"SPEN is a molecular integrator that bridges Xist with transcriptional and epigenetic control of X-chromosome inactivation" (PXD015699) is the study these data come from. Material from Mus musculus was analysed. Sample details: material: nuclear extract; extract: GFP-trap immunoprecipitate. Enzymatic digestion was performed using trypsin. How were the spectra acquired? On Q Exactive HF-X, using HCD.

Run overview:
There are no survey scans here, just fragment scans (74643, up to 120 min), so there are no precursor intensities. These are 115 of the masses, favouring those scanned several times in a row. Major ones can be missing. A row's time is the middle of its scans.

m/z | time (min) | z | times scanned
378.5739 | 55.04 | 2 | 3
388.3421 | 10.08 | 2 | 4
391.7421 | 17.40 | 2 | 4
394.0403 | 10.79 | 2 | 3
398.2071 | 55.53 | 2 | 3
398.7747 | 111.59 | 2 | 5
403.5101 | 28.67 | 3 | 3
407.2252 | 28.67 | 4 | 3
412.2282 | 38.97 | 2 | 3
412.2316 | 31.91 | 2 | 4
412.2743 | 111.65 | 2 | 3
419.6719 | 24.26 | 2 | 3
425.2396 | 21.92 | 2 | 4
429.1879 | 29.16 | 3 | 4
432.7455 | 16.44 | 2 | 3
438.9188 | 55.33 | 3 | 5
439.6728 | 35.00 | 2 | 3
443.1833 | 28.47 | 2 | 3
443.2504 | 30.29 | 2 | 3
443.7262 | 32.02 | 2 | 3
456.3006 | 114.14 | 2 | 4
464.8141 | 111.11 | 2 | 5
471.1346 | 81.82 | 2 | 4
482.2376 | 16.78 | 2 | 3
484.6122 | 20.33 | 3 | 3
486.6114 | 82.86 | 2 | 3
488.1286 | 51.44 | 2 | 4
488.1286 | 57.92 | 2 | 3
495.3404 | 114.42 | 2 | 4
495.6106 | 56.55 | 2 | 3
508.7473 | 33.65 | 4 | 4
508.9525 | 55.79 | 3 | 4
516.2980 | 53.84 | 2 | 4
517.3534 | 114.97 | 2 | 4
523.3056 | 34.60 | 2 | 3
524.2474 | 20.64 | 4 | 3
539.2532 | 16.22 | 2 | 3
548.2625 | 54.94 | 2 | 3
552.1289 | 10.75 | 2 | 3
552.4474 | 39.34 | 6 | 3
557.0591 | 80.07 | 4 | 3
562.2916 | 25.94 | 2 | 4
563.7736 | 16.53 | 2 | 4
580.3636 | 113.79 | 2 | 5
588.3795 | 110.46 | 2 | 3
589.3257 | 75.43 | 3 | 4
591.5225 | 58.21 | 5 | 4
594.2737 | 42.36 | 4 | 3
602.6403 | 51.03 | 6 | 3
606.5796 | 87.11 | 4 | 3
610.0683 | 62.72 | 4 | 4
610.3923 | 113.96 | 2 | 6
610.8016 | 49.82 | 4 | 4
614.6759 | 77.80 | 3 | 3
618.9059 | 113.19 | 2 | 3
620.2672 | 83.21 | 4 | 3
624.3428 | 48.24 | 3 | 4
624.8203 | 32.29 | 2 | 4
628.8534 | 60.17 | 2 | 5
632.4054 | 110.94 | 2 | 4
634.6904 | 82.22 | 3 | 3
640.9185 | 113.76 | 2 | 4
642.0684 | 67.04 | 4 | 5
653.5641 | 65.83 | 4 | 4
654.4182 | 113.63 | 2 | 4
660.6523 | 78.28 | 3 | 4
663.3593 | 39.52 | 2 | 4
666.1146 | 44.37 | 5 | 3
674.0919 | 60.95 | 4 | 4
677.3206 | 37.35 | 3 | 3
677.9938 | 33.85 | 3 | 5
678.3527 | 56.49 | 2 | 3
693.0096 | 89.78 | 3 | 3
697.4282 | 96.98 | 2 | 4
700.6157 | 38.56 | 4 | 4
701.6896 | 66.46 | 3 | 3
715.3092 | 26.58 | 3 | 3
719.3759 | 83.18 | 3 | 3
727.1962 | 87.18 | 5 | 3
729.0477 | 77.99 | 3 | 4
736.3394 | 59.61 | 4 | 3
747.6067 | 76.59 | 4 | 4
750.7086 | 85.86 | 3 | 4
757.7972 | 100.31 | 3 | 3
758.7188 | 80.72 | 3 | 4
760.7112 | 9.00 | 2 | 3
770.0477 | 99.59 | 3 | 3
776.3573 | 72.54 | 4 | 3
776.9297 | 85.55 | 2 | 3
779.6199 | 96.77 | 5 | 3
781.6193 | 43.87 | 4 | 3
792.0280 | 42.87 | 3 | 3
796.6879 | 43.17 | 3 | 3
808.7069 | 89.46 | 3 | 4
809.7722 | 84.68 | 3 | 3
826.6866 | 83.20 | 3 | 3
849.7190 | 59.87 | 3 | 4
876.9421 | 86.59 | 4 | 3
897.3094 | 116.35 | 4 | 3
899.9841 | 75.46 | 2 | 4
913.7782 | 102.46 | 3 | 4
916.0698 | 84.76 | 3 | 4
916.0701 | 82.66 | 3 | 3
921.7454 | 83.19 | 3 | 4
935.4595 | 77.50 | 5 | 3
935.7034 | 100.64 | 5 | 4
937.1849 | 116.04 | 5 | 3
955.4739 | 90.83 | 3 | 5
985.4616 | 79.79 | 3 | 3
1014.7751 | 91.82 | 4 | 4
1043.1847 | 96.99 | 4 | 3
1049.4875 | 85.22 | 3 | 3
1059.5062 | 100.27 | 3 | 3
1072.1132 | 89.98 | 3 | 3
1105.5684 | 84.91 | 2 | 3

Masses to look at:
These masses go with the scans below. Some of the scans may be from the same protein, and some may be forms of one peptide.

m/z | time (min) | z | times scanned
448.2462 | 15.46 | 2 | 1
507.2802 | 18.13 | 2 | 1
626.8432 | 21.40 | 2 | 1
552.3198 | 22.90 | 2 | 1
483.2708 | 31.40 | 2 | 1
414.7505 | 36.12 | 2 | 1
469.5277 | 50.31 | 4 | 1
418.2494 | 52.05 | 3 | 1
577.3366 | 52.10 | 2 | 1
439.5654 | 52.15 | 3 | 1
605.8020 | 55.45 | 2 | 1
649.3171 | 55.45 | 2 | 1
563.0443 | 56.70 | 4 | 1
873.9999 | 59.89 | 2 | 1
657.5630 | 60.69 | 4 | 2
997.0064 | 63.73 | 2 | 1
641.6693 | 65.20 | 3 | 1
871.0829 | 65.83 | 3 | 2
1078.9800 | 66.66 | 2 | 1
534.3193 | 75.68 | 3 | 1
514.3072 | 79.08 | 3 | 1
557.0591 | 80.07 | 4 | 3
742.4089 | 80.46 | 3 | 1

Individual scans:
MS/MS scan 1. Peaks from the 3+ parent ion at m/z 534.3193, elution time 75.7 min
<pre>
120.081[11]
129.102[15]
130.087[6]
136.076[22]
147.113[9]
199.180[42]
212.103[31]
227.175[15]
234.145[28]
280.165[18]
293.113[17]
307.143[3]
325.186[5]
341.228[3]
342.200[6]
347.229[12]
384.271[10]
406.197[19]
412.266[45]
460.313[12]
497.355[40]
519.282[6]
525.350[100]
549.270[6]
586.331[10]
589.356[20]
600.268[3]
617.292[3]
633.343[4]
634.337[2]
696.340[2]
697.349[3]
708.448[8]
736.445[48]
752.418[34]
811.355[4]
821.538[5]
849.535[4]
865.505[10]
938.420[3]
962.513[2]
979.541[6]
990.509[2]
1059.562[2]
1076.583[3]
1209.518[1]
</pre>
What each peak is:
- y1, 147.113
- y2, 234.145
- y3, 347.229
- y4, 460.313
- y5, 589.356
- y6, 752.418
- y7, 865.505
- y8, 979.541
- b3, 341.228
- b4, 412.266
- b5, 525.350
- b7, 736.445
- b8, 849.535
- y1-H2O, 129.102
- y1-NH3, 130.087
- y8-NH3, 962.513
- y9-NH3, 1059.562
- a4, 384.271
- a5, 497.355
- a7, 708.448
- a8, 821.538
- internal-LI-CO, 199.180
- internal-PN, 212.103
- internal-LI, 227.175
- internal-YE, 293.113
- internal-LPN, 325.186
- internal-IYE, 406.197
- internal-IYEL, 519.282
- internal-PNIYE, 617.292
- imm Y, 136.076
Best candidate: RLAALPNIYELISK [high, 99%]
Source protein: DNA replication licensing factor MCM5 (Mcm5, P49718)

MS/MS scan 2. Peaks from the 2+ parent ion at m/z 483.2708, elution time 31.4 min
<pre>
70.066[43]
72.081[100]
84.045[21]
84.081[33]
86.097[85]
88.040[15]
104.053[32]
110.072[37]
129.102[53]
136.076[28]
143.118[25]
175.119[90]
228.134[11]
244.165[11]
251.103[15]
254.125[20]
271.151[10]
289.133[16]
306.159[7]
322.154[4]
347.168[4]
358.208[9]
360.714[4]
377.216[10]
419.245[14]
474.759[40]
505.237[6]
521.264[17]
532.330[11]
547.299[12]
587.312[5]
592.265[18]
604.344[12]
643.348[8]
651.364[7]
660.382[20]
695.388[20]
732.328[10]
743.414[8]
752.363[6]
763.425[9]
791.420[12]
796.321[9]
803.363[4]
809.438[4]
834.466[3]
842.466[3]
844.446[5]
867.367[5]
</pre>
What each peak is:
- y1, 175.119
- y2, 306.159
- y3, 419.245
- y4, 532.330
- y5, 695.388
- b2, 271.151
- b4, 547.299
- b5, 660.382
- b6, 791.420
- y2-NH3, 289.133
- y6-NH3, 834.466
- b2-NH3, 254.125
- b5-NH3, 643.348
- a6, 763.425
- precursor-NH3^2, 474.759
- imm L/I, 86.097
- imm M, 104.053
- imm Y, 136.076
Best candidate: NRYIIMR [high, 99%]
Source protein: DNA replication licensing factor MCM5 (Mcm5, P49718)

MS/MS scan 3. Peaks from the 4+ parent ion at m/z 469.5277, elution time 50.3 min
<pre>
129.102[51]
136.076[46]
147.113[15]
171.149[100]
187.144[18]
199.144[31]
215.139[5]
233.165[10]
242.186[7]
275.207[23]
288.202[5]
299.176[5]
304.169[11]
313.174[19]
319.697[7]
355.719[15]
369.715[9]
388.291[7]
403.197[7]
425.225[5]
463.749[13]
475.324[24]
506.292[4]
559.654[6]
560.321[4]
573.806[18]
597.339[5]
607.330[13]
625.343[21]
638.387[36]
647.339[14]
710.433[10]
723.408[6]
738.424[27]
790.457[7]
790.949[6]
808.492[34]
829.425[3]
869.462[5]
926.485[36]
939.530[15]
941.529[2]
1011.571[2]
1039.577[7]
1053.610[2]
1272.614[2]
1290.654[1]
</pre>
What each peak is:
- y1, 147.113
- y2, 275.207
- y3, 388.291
- y4, 475.324
- y5, 638.387
- y5^2, 319.697
- y7, 808.492
- y8, 939.530
- y14^2, 790.457
- y15^3, 559.654
- b2, 199.144
- y1-H2O, 129.102
- a2, 171.149
- internal-TI-CO, 187.144
- internal-TI, 215.139
- internal-IK, 242.186
- internal-TIMG, 403.197
- internal-PGNR, 425.225
- internal-PGNRVT, 625.343
- imm Y, 136.076
Best candidate: VVPGNRVTIMGIYSIKK [high, 99%]
Source protein: DNA replication licensing factor MCM5 (Mcm5, P49718)

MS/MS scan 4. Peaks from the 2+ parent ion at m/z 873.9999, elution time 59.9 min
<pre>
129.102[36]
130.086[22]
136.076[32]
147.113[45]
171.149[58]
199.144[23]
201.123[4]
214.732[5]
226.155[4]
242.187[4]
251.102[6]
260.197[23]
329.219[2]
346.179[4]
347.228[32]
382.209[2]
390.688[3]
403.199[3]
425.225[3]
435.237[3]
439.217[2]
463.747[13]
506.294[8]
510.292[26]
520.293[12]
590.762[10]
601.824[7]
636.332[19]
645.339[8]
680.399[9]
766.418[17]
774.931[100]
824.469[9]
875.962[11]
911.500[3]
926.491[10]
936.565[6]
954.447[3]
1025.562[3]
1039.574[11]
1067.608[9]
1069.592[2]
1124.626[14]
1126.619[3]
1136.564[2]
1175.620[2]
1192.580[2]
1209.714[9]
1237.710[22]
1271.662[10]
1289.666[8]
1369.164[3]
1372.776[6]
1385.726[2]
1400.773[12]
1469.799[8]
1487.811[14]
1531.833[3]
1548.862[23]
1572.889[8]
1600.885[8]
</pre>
Compared with scan 3, the neutral mass is about 128.10 Da lighter. Recurring here: that scan's b2 and y1. Moved by the same mass: scan 3's y3 to 260.197 (y2 here), y4 to 347.228 (y3 here), y5 to 510.292 (y4 here), y7 to 680.399 (y6 here).
What each peak is:
- y1, 147.113
- y2, 260.197
- y3, 347.228
- y4, 510.292
- y6, 680.399
- y9, 1025.562
- y14, 1548.862
- y14^2, 774.931
- y15^2, 824.469
- b2, 199.144
- b9, 936.565
- b10, 1067.608
- b11, 1124.626
- b12, 1237.710
- b13, 1400.773
- b14, 1487.811
- b15, 1600.885
- y1-H2O, 129.102
- y1-NH3, 130.086
- y2-H2O, 242.187
- y3-H2O, 329.219
- y14-NH3, 1531.833
- y14-NH3^2, 766.418
- b14-H2O, 1469.799
- a2, 171.149
- a12, 1209.714
- a13, 1372.776
- a15, 1572.889
- internal-VT, 201.123
- internal-YS, 251.102
- internal-TIM, 346.179
- internal-TIMG, 403.199
- internal-PGNR, 425.225
- imm Y, 136.076
Best candidate: VVPGNRVTIMGIYSIK [high, 99%]
Source protein: DNA replication licensing factor MCM5 (Mcm5, P49718)

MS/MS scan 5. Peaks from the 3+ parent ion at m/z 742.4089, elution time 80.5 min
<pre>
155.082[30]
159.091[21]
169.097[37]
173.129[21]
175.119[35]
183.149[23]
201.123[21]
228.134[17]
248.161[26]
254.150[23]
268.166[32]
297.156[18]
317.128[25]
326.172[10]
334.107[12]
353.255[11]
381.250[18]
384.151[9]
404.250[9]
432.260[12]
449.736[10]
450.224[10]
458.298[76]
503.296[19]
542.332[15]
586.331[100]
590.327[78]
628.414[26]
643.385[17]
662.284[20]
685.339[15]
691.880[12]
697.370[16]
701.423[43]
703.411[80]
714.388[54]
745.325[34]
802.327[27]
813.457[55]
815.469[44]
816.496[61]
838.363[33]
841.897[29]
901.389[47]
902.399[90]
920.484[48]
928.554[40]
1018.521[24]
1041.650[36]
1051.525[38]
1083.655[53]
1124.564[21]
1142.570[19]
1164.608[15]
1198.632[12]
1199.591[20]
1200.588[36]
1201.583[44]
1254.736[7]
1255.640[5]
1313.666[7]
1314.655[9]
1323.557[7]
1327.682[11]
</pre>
What each peak is:
- y1, 175.119
- y4, 432.260
- y5, 503.296
- y6, 590.327
- y7, 703.411
- y8, 816.496
- y11, 1083.655
- y11^2, 542.332
- b3, 334.107
- b7, 802.327
- b8, 901.389
- b10, 1142.570
- b10-H2O, 1124.564
- internal-IPG, 268.166
- internal-IPGI, 381.250
Best candidate: SDMMSHLVKIPGIIISASAVR [high, 99%]
Source protein: DNA replication licensing factor MCM5 (Mcm5, P49718)

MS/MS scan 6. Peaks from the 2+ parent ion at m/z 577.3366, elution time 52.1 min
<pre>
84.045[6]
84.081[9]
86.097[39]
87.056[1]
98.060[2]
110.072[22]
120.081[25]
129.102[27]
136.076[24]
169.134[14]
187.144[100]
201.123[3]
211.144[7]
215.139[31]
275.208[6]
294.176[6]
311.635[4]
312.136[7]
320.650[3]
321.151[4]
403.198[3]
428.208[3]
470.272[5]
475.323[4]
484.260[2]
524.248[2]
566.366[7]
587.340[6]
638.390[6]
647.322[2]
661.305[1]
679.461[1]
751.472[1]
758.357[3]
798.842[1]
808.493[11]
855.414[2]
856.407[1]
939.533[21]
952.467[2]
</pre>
Compared with scan 3, the neutral mass is about 721.42 Da lighter. The peaks in common include that scan's y2, y4, y5, y7 and y8.
What each peak is:
- y2, 275.208
- y4, 475.323
- y5, 638.390
- y6, 751.472
- y7, 808.493
- y8, 939.533
- y8^2, 470.272
- b2, 215.139
- b4, 403.198
- y1-H2O, 129.102
- a2, 187.144
- internal-SI, 201.123
- imm K-NH3, 84.081
- imm L/I, 86.097
- imm Y, 136.076
Best candidate: TIMGIYSIKK [high, 99%]
Source protein: DNA replication licensing factor MCM5 (Mcm5, P49718)

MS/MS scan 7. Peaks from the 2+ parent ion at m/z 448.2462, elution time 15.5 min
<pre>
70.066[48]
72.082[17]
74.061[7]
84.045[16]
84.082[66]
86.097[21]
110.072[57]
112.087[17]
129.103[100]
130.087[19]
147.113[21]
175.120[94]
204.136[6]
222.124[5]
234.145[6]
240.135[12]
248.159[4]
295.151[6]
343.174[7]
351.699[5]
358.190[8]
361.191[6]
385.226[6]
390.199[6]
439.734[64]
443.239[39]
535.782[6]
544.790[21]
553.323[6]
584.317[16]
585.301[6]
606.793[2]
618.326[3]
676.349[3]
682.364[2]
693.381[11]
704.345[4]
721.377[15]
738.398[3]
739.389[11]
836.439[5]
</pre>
What each peak is:
- y1, 175.120
- y4, 553.323
- y5, 682.364
- y6, 739.389
- b3, 343.174
- b5, 584.317
- b6, 721.377
- b6^2, 361.191
- y2-NH3, 295.151
- b6-NH3, 704.345
- a6, 693.381
- precursor-NH3^2, 439.734
- imm E-H2O, 84.045
- imm L/I, 86.097
- imm H, 110.072
- imm R-NH3, 112.087
Best candidate: RGEIQHR [high, 99%]
Source protein: DNA replication licensing factor MCM5 (Mcm5, P49718)

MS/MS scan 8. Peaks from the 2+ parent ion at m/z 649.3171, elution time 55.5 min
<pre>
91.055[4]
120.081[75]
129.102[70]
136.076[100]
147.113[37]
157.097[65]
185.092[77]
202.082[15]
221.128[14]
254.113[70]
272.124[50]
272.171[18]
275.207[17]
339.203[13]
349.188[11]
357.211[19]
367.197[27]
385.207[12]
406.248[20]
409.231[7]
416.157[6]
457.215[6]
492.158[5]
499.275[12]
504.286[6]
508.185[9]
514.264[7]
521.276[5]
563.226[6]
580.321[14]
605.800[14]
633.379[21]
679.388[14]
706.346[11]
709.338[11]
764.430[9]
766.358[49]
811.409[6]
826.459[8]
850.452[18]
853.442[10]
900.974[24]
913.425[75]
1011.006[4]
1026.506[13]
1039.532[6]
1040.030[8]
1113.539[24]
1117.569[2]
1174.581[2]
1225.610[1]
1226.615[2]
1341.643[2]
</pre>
What each peak is:
- y1, 147.113
- y2, 275.207
- y3, 406.248
- y4, 521.276
- y6, 709.338
- y7, 766.358
- y8, 913.425
- y8^2, 457.215
- y9, 1026.506
- y10, 1113.539
- y11^2, 605.800
- b2, 185.092
- b3, 272.124
- b4, 385.207
- y1-H2O, 129.102
- b3-H2O, 254.113
- b4-H2O, 367.197
- b5-H2O, 514.264
- a2, 157.097
- a4, 357.211
- imm F, 120.081
Best candidate: SPSIFGGMDMKK [high, 99%]
Source protein: DNA replication licensing factor MCM5 (Mcm5, P49718)

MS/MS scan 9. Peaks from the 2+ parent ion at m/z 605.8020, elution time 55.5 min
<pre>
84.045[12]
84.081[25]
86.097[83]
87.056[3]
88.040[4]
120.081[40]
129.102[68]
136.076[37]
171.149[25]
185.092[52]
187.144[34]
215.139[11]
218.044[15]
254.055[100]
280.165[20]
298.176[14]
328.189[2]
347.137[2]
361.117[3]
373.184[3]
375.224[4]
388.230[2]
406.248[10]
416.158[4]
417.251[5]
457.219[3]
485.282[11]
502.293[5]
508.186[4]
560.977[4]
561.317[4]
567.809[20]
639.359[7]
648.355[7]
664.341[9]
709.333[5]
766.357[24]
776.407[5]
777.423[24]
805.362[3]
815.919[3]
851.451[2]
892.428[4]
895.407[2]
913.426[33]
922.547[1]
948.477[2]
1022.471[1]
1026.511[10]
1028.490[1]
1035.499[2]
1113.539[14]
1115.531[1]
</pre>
Relative to scan 8, the neutral mass is about 87.03 Da lighter. The peaks in common include scan 8's y3, y6, y7, y8, y8^2, y9 and y10. Shifted by that mass: scan 8's b3 to 185.092 (b2 here), b4 to 298.176 (b3 here).
What each peak is:
- y3, 406.248
- y6, 709.333
- y7, 766.357
- y8, 913.426
- y8^2, 457.219
- y9, 1026.511
- y10, 1113.539
- b2, 185.092
- b3, 298.176
- b8, 805.362
- y1-H2O, 129.102
- y8-H2O, 895.407
- b3-H2O, 280.165
- internal-GGMD, 361.117
- imm K-NH3, 84.081
- imm L/I, 86.097
- imm D, 88.040
- imm F, 120.081
Best candidate: PSIFGGMDMKK [high, 99%]
Source protein: DNA replication licensing factor MCM5 (Mcm5, P49718)

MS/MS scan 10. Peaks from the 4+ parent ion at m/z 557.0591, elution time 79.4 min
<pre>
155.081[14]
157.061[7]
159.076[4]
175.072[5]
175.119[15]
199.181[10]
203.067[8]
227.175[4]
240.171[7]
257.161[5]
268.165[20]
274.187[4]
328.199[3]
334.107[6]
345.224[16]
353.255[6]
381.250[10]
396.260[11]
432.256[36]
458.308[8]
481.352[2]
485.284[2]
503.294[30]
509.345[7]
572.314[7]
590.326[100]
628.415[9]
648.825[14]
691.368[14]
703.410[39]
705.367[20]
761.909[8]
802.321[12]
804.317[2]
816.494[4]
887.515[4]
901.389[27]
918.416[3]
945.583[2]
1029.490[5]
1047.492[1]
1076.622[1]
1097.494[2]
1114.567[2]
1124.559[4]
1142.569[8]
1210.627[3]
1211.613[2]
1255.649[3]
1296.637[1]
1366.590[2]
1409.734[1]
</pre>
Same neutral mass as scan 5, in a different charge state. The peaks in common include that scan's b8, b10, y1, y4, y5, y6, y7 and y8.
What each peak is:
- y1, 175.119
- y2, 274.187
- y3, 345.224
- y4, 432.256
- y5, 503.294
- y6, 590.326
- y7, 703.410
- y8, 816.494
- b2, 203.067
- b3, 334.107
- b7, 802.321
- b8, 901.389
- b9, 1029.490
- b10, 1142.569
- b12, 1296.637
- b12^2, 648.825
- b13, 1409.734
- b13^2, 705.367
- b14^2, 761.909
- y2-NH3, 257.161
- y3-NH3, 328.199
- y5-H2O, 485.284
- y6-H2O, 572.314
- b10-H2O, 1124.559
- a2, 175.072
- internal-PG, 155.081
- internal-SA, 159.076
- internal-II-CO, 199.181
- internal-II, 227.175
- internal-IPG, 268.165
- internal-IPGI, 381.250
- internal-KIPG, 396.260
Best candidate: SDMMSHLVKIPGIIISASAVR [high, 99%]
Source protein: DNA replication licensing factor MCM5 (Mcm5, P49718)

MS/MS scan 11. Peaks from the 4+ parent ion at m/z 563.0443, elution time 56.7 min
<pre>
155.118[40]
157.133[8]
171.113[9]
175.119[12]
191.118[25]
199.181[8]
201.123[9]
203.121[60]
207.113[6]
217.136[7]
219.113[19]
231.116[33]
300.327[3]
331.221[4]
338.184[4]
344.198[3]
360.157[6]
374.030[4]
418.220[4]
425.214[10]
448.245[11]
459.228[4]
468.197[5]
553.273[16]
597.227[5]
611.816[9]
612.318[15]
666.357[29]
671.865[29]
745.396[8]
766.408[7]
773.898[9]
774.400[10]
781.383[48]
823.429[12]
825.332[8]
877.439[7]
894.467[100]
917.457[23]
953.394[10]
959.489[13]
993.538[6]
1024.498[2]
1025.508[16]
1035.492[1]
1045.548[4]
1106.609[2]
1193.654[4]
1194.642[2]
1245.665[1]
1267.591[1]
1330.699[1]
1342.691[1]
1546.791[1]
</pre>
What each peak is:
- y6, 766.408
- y7, 894.467
- y8, 993.538
- y10, 1193.654
- y13, 1546.791
- y13^2, 773.898
- y14^2, 823.429
- y17^2, 959.489
- b2, 219.113
- y7-NH3, 877.439
- a2, 191.118
- internal-HSI, 338.184
- y13^2 isotope, 774.400
Best candidate: FAIGSQVSEHSIVQDFTKQK [high, 99%]
Source protein: DNA replication licensing factor MCM5 (Mcm5, P49718)

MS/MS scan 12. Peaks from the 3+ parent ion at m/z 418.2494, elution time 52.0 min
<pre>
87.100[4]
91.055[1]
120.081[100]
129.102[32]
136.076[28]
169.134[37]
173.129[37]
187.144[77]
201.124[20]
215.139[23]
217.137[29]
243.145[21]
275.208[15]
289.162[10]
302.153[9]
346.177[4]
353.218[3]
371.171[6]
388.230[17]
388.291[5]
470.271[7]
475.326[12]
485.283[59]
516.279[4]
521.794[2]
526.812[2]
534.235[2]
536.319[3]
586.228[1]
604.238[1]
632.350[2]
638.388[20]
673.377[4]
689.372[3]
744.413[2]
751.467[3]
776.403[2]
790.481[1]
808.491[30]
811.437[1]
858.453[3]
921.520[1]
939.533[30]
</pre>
Compared with scan 6, the neutral mass is about 99.07 Da heavier. Recurring here: scan 6's y2, y4, y5, y6, y7, y8 and y8^2.
What each peak is:
- y2, 275.208
- y3, 388.291
- y4, 475.326
- y5, 638.388
- y6, 751.467
- y7, 808.491
- y8, 939.533
- y8^2, 470.271
- y9^2, 526.812
- b2, 201.124
- y1-H2O, 129.102
- y7-H2O, 790.481
- y8-H2O, 921.520
- a2, 173.129
- internal-IMG, 302.153
- internal-TIM, 346.177
- imm Y, 136.076
Best candidate: VTIMGIYSIKK [high, 99%]
Source protein: DNA replication licensing factor MCM5 (Mcm5, P49718)
Apparently also in the isolation window: IVALNAHTFLR (3+, m/z 418.92): y4 536.319, y5 673.377, y6 744.413, y7 858.453

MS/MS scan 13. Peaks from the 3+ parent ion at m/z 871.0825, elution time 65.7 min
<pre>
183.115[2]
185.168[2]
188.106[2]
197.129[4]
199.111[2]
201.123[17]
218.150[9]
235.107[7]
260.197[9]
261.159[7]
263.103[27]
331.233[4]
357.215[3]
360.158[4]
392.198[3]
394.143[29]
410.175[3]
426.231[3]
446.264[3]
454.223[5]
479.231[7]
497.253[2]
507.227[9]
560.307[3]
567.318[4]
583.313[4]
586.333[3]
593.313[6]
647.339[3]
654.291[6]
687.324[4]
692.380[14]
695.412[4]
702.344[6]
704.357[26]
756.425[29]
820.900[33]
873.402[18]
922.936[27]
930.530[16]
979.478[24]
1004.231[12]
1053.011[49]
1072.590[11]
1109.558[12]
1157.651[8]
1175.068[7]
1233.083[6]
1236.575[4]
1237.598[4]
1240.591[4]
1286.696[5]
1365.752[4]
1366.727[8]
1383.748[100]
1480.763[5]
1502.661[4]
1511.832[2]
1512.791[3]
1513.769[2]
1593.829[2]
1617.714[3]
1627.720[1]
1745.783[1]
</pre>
What each peak is:
- y2, 218.150
- y3, 331.233
- y5, 593.313
- y8^2, 497.253
- y10, 1236.575
- y11^2, 687.324
- y12, 1502.661
- y13, 1617.714
- y14, 1745.783
- y14^2, 873.402
- y15^2, 922.936
- y16^2, 979.478
- y17^2, 1053.011
- y19^2, 1175.068
- b2, 263.103
- b3, 394.143
- b4, 507.227
- b5, 654.291
- b9, 1109.558
- b20^2, 1233.083
- y2-NH3, 201.123
- a2, 235.107
- a4, 479.231
- internal-IF, 261.159
- internal-DMI, 360.158
- internal-MIF, 392.198
Best candidate: FDMIFIVKDEHNEERDMMLAK [high, 99%]
Source protein: DNA replication licensing factor MCM5 (Mcm5, P49718)

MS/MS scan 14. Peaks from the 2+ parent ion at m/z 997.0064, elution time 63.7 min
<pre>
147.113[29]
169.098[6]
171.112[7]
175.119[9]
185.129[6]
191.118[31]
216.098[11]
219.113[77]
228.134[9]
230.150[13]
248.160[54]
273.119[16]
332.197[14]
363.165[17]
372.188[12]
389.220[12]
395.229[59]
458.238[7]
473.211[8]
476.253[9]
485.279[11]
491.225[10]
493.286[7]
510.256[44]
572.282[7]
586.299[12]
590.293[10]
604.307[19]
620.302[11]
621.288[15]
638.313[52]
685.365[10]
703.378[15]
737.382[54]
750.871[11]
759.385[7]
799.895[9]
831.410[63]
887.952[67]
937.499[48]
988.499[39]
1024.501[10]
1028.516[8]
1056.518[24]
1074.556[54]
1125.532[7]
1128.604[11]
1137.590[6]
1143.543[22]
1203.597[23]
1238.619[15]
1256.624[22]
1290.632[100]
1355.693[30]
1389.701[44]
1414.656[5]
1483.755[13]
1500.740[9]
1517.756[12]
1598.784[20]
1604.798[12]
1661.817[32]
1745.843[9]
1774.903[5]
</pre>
Against scan 11, the neutral mass is about 256.15 Da lighter. The peaks in common include scan 11's b2. Moved by the same mass: that scan's y6 to 510.256 (y4 here), y7 to 638.313 (y5 here), y8 to 737.382 (y6 here), y10 to 937.499 (y8 here), y13 to 1290.632 (y11 here).
What each peak is:
- y1, 147.113
- y2, 248.160
- y3, 395.229
- y4, 510.256
- y5, 638.313
- y6, 737.382
- y8, 937.499
- y9, 1074.556
- y10, 1203.597
- y11, 1290.632
- y12, 1389.701
- y13, 1517.756
- y13^2, 759.385
- y14, 1604.798
- y15, 1661.817
- y15^2, 831.410
- y16, 1774.903
- y16^2, 887.952
- b2, 219.113
- b3, 332.197
- b4, 389.220
- b5, 476.253
- b6, 604.307
- b7, 703.378
- b10, 1056.518
- b11, 1143.543
- b12, 1256.624
- b13, 1355.693
- b14, 1483.755
- b15, 1598.784
- b15^2, 799.895
- b16, 1745.843
- y2-H2O, 230.150
- y5-H2O, 620.302
- y5-NH3, 621.288
- y13-NH3, 1500.740
- y13-NH3^2, 750.871
- b5-H2O, 458.238
- b6-H2O, 586.299
- b7-H2O, 685.365
- b11-H2O, 1125.532
- b12-H2O, 1238.619
- a2, 191.118
- a10, 1028.516
- precursor-NH3^2, 988.499
- internal-IG, 171.112
- internal-AI, 185.129
- internal-SQ, 216.098
- internal-QV, 228.134
- internal-GSQ, 273.119
- internal-GSQV, 372.188
Best candidate: FAIGSQVSEHSIVQDFTK [high, 99%]
Source protein: DNA replication licensing factor MCM5 (Mcm5, P49718)

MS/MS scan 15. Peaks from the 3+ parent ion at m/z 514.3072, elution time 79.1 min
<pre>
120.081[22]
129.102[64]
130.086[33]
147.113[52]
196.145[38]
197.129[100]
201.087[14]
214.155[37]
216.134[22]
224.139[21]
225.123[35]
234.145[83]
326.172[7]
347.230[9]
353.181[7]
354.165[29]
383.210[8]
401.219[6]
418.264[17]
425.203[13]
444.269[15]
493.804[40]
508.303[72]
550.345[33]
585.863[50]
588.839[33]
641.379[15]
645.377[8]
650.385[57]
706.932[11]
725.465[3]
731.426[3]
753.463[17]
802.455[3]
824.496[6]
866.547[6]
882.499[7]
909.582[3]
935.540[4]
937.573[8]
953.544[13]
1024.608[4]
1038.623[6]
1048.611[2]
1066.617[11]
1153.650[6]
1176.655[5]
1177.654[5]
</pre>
What each peak is:
- y1, 147.113
- y2, 234.145
- y3, 347.230
- y4, 418.264
- y7, 731.426
- y8^2, 444.269
- y9^2, 493.804
- y10^2, 550.345
- y11^2, 585.863
- y12^2, 650.385
- y13^2, 706.932
- y1-H2O, 129.102
- y1-NH3, 130.086
- y2-H2O, 216.134
- y12-H2O^2, 641.379
- b2-H2O, 224.139
- b2-NH3, 225.123
- b3-H2O, 353.181
- b3-NH3, 354.165
- b4-NH3, 425.203
- b11-NH3, 1177.654
- b11-H2O^2, 588.839
- b12-H2O^2, 645.377
- a2, 214.155
- precursor-H2O^3, 508.303
- internal-EA, 201.087
Best candidate: QLEAIVRIAEALSK [high, 99%]
Source protein: DNA replication licensing factor MCM5 (Mcm5, P49718)

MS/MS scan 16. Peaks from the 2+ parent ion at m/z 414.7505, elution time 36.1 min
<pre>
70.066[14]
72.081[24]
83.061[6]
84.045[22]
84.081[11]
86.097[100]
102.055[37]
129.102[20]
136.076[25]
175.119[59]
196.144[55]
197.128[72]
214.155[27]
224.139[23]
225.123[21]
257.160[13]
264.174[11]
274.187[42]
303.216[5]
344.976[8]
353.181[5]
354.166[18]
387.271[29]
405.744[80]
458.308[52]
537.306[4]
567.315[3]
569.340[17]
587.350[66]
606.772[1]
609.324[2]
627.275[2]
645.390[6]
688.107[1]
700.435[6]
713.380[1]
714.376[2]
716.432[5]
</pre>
What each peak is:
- y1, 175.119
- y2, 274.187
- y3, 387.271
- y4, 458.308
- y5, 587.350
- y6, 700.435
- y2-NH3, 257.160
- y5-H2O, 569.340
- b2-H2O, 224.139
- b2-NH3, 225.123
- b3-H2O, 353.181
- b3-NH3, 354.166
- b5-H2O, 537.306
- a2, 214.155
- precursor-H2O^2, 405.744
- imm V, 72.081
- imm E-H2O, 84.045
- imm L/I, 86.097
- imm E, 102.055
Best candidate: QLEAIVR [high, 99%]
Source protein: DNA replication licensing factor MCM5 (Mcm5, P49718)

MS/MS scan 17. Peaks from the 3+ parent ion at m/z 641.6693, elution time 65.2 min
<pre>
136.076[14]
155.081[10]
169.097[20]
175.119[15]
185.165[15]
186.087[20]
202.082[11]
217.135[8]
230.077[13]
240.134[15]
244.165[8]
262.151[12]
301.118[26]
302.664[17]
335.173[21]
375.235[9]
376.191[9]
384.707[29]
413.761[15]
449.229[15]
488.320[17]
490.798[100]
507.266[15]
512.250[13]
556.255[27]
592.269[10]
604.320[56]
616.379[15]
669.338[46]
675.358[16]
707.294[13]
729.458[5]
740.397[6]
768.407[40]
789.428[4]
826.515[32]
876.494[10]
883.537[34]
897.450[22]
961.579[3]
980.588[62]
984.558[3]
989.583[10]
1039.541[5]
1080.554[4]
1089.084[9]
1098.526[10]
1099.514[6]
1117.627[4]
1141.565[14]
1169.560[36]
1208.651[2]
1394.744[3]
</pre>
What each peak is:
- y1, 175.119
- y4, 376.191
- y6, 592.269
- y7, 707.294
- b8, 876.494
- b9, 989.583
- b10, 1117.627
- a9, 961.579
- imm Y, 136.076
Best candidate: SSYIRVLGIQVDTDGSGR [fairly high, 90%]
Source protein: DNA replication licensing factor MCM5 (Mcm5, P49718)
Apparently also in the isolation window: AGGDPGPLQLLSR (2+, m/z 640.85): b3 186.087, y2 262.151, y3 375.235, y4 488.320, y5 616.379, y6 729.458, y7 826.515, y8 883.537, y9 980.588

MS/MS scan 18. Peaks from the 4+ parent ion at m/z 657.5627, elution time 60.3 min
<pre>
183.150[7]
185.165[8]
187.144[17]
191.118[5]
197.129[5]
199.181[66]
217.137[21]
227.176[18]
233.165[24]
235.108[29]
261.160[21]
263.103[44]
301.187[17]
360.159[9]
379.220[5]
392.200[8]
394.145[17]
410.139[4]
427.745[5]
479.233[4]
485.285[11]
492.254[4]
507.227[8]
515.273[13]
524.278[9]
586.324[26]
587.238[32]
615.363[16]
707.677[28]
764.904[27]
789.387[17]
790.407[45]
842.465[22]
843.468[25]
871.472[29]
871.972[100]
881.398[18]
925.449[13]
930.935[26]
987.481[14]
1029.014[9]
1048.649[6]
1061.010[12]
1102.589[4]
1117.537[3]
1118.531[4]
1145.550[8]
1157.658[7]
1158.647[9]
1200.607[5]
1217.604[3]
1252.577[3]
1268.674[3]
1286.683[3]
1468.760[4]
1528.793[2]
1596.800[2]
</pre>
Relative to scan 13, this peptide measures about 16.00 Da heavier. The peaks in common include scan 13's b2, b3 and b4. Shifted by that mass, divided by the ion's charge: that scan's y10 to 1252.577, y14^2 to 881.398, y15^2 to 930.935, y16^2 to 987.481, y17^2 to 1061.010.
What each peak is:
- y10, 1252.577
- y14^2, 881.398
- y15^2, 930.935
- y16^2, 987.481
- y17^2, 1061.010
- y17^3, 707.677
- b2, 263.103
- b3, 394.145
- b4, 507.227
- y17-CH4SO^2, 1029.014
- a2, 235.108
- a4, 479.233
- internal-DMI, 360.159
- internal-MIF, 392.200
Best candidate: FDMIFIVKDEHNEERDMM[+15.9949]LAK [low, 50%]; or FDMIFIVKDEHNEERDM[+15.9949]MLAK [very low, 35%]
These differ only in where the modification sits.
Source protein: DNA replication licensing factor MCM5 (Mcm5, P49718)

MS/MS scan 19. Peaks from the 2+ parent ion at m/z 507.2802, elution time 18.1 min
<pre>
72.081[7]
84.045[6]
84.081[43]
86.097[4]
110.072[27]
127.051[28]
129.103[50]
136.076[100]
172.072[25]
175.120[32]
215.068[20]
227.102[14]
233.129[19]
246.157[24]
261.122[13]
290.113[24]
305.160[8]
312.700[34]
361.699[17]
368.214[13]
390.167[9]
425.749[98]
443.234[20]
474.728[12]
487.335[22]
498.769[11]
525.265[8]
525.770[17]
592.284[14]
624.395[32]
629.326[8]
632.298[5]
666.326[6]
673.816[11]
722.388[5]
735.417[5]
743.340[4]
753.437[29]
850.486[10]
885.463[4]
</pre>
What each peak is:
- y4, 487.335
- y5, 624.395
- y5^2, 312.700
- y6, 753.437
- y7, 850.486
- y7^2, 425.749
- b2, 261.122
- b3, 390.167
- y1-H2O, 129.103
- y6-H2O^2, 368.214
- a2, 233.129
- precursor-NH3^2, 498.769
- internal-PE, 227.102
- imm E-H2O, 84.045
- imm K-NH3, 84.081
- imm L/I, 86.097
- imm H, 110.072
- imm Y, 136.076
Best candidate: YPEHAIRK [high, 98%]
Source protein: DNA replication licensing factor MCM5 (Mcm5, P49718)

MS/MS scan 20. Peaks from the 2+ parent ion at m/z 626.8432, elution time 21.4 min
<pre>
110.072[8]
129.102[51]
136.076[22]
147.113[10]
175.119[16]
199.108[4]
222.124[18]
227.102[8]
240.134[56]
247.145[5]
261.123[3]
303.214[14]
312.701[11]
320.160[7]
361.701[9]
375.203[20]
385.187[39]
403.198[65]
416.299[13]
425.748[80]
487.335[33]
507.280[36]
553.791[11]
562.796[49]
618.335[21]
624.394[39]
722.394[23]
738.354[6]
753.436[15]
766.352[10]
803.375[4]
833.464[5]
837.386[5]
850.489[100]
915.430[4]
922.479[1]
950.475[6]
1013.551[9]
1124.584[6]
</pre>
Relative to scan 19, the neutral mass is about 239.13 Da heavier. Recurring here: that scan's y4, y5, y5^2, y6, y7 and y7^2.
What each peak is:
- y1, 147.113
- y2, 303.214
- y3, 416.299
- y4, 487.335
- y5, 624.394
- y5^2, 312.701
- y6, 753.436
- y7, 850.489
- y7^2, 425.748
- y8, 1013.551
- y8^2, 507.280
- b2, 240.134
- b3, 403.198
- b6, 766.352
- b7, 837.386
- b8, 950.475
- b9^2, 553.791
- y1-H2O, 129.102
- y7-NH3, 833.464
- b2-H2O, 222.124
- b3-H2O, 385.187
- a3, 375.203
- a6, 738.354
- a8, 922.479
- precursor-NH3^2, 618.335
- internal-PE-CO, 199.108
- internal-PE, 227.102
- internal-YP, 261.123
- imm H, 110.072
- imm Y, 136.076
Best candidate: [-17.0265]-QKYPEHAIRK [high, 99%]
Source protein: DNA replication licensing factor MCM5 (Mcm5, P49718)

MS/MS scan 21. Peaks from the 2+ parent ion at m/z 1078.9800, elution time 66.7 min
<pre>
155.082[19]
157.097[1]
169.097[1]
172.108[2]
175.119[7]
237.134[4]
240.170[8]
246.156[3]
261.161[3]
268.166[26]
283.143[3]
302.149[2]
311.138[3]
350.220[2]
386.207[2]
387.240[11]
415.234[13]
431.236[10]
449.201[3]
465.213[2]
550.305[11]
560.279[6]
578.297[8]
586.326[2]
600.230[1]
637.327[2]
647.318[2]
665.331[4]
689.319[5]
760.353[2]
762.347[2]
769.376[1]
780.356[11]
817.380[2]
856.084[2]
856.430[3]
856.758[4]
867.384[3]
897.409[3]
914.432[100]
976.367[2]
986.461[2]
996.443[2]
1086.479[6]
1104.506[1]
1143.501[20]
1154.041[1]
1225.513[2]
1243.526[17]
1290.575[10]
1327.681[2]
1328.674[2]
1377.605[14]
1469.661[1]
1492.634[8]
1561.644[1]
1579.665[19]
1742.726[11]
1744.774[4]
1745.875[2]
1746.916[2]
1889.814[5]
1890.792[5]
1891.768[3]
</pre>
What each peak is:
- y1, 175.119
- y2, 246.156
- y4, 431.236
- y5, 560.279
- y6, 689.319
- y7, 760.353
- y8, 817.380
- y9, 914.432
- y11, 1086.479
- y12, 1143.501
- y13, 1290.575
- y14, 1377.605
- y15, 1492.634
- y16, 1579.665
- y17, 1742.726
- b2, 155.082
- b3, 268.166
- b4, 415.234
- b5, 578.297
- b6, 665.331
- b7, 780.356
- b8, 867.384
- b12, 1243.526
- y9-NH3, 897.409
- y16-H2O, 1561.644
- b6-H2O, 647.318
- b7-H2O, 762.347
- b9-H2O, 996.443
- b12-H2O, 1225.513
- a3, 240.170
- a4, 387.240
- a5, 550.305
- internal-IF, 261.161
- internal-FY-CO, 283.143
- internal-FY, 311.138
Best candidate: PGIFYSDSFGGDPGAEEGQAR [high, 99%]
Source protein: DNA replication licensing factor MCM5 (Mcm5, P49718)

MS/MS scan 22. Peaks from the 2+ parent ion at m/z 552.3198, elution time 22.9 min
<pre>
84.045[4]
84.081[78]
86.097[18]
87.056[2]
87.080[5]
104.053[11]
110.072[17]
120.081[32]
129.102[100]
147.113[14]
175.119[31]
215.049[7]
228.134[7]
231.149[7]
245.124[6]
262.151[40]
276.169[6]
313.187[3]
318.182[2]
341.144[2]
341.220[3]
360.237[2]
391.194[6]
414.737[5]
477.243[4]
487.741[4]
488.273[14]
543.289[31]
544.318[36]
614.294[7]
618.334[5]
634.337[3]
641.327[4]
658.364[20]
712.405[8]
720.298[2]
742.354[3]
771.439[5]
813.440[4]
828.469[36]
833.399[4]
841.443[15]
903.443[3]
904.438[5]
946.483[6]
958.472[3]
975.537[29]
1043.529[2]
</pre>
What each peak is:
- y1, 175.119
- y3, 360.237
- y5, 544.318
- y6, 658.364
- y7, 771.439
- y8, 828.469
- y8^2, 414.737
- y9, 975.537
- y9^2, 488.273
- b2, 276.169
- b5-NH3, 543.289
- internal-LN, 228.134
- internal-PSK, 313.187
- internal-FGL, 318.182
- imm K-NH3, 84.081
- imm L/I, 86.097
- imm N, 87.056
- imm F, 120.081
Best candidate: KFGLNPSKGR [high, 99%]
Source protein: DNA replication licensing factor MCM5 (Mcm5, P49718)

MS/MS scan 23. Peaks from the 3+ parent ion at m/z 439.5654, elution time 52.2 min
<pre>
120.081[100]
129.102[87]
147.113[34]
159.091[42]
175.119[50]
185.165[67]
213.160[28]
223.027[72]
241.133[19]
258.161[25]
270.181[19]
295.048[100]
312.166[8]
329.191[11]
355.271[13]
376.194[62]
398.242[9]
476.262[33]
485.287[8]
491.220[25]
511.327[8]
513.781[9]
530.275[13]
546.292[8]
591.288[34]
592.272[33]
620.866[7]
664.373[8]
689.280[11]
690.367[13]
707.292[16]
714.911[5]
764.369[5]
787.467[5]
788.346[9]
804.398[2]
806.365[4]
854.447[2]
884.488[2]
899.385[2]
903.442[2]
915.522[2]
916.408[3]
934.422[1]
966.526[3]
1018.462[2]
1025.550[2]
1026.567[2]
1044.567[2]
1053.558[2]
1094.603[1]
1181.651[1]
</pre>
Against scan 17, this peptide measures about 606.31 Da lighter. Recurring here: scan 17's y1, y4, y6 and y7. Shifted by that mass: that scan's b8 to 270.181 (b3 here), b10 to 511.327 (b5 here).
What each peak is:
- y1, 175.119
- y4, 376.194
- y5, 491.220
- y6, 592.272
- y7, 707.292
- y8, 806.365
- y9, 934.422
- b2, 213.160
- b3, 270.181
- b5, 511.327
- y7-H2O, 689.280
- y8-H2O, 788.346
- y9-H2O, 916.408
- a2, 185.165
- internal-GIQV, 398.242
Best candidate: VLGIQVDTDGSGR [high, 99%]
Source protein: DNA replication licensing factor MCM5 (Mcm5, P49718)

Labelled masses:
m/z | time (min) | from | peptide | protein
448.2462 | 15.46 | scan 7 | RGEIQHR | Mcm5
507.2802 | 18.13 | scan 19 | YPEHAIRK | Mcm5
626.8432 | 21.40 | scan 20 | [-17.0265]-QKYPEHAIRK | Mcm5
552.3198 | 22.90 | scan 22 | KFGLNPSKGR | Mcm5
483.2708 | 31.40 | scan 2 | NRYIIMR | Mcm5
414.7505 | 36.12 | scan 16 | QLEAIVR | Mcm5
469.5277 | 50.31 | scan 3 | VVPGNRVTIMGIYSIKK | Mcm5
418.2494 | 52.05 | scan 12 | VTIMGIYSIKK | Mcm5
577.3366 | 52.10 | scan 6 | TIMGIYSIKK | Mcm5
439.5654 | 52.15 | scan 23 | VLGIQVDTDGSGR | Mcm5
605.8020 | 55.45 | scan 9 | PSIFGGMDMKK | Mcm5
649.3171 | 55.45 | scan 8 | SPSIFGGMDMKK | Mcm5
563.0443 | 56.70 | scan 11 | FAIGSQVSEHSIVQDFTKQK | Mcm5
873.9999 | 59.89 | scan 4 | VVPGNRVTIMGIYSIK | Mcm5
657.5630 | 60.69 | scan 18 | FDMIFIVKDEHNEERDMM[+15.9949]LAK (site uncertain) | Mcm5
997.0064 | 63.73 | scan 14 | FAIGSQVSEHSIVQDFTK | Mcm5
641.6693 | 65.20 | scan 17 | SSYIRVLGIQVDTDGSGR | Mcm5
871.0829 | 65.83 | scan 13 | FDMIFIVKDEHNEERDMMLAK | Mcm5
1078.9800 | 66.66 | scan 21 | PGIFYSDSFGGDPGAEEGQAR | Mcm5
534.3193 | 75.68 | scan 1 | RLAALPNIYELISK | Mcm5
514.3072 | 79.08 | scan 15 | QLEAIVRIAEALSK | Mcm5
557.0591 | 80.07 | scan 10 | SDMMSHLVKIPGIIISASAVR | Mcm5
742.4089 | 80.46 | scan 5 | SDMMSHLVKIPGIIISASAVR | Mcm5

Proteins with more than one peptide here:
- Scans 1, 2, 3, 4, 5, 6, 7, 8, 9, 10, 11, 12, 13, 14, 15, 16, 17, 18, 19, 20, 21, 22 and 23: 21 peptides of DNA replication licensing factor MCM5 (Mcm5, P49718). These scans cover residues 7-27, 142-162, 257-282, 291-308, 324-337, 340-351, 514-534, 584-590, 612-625, 683-710 and 718-724 of its 734 residues.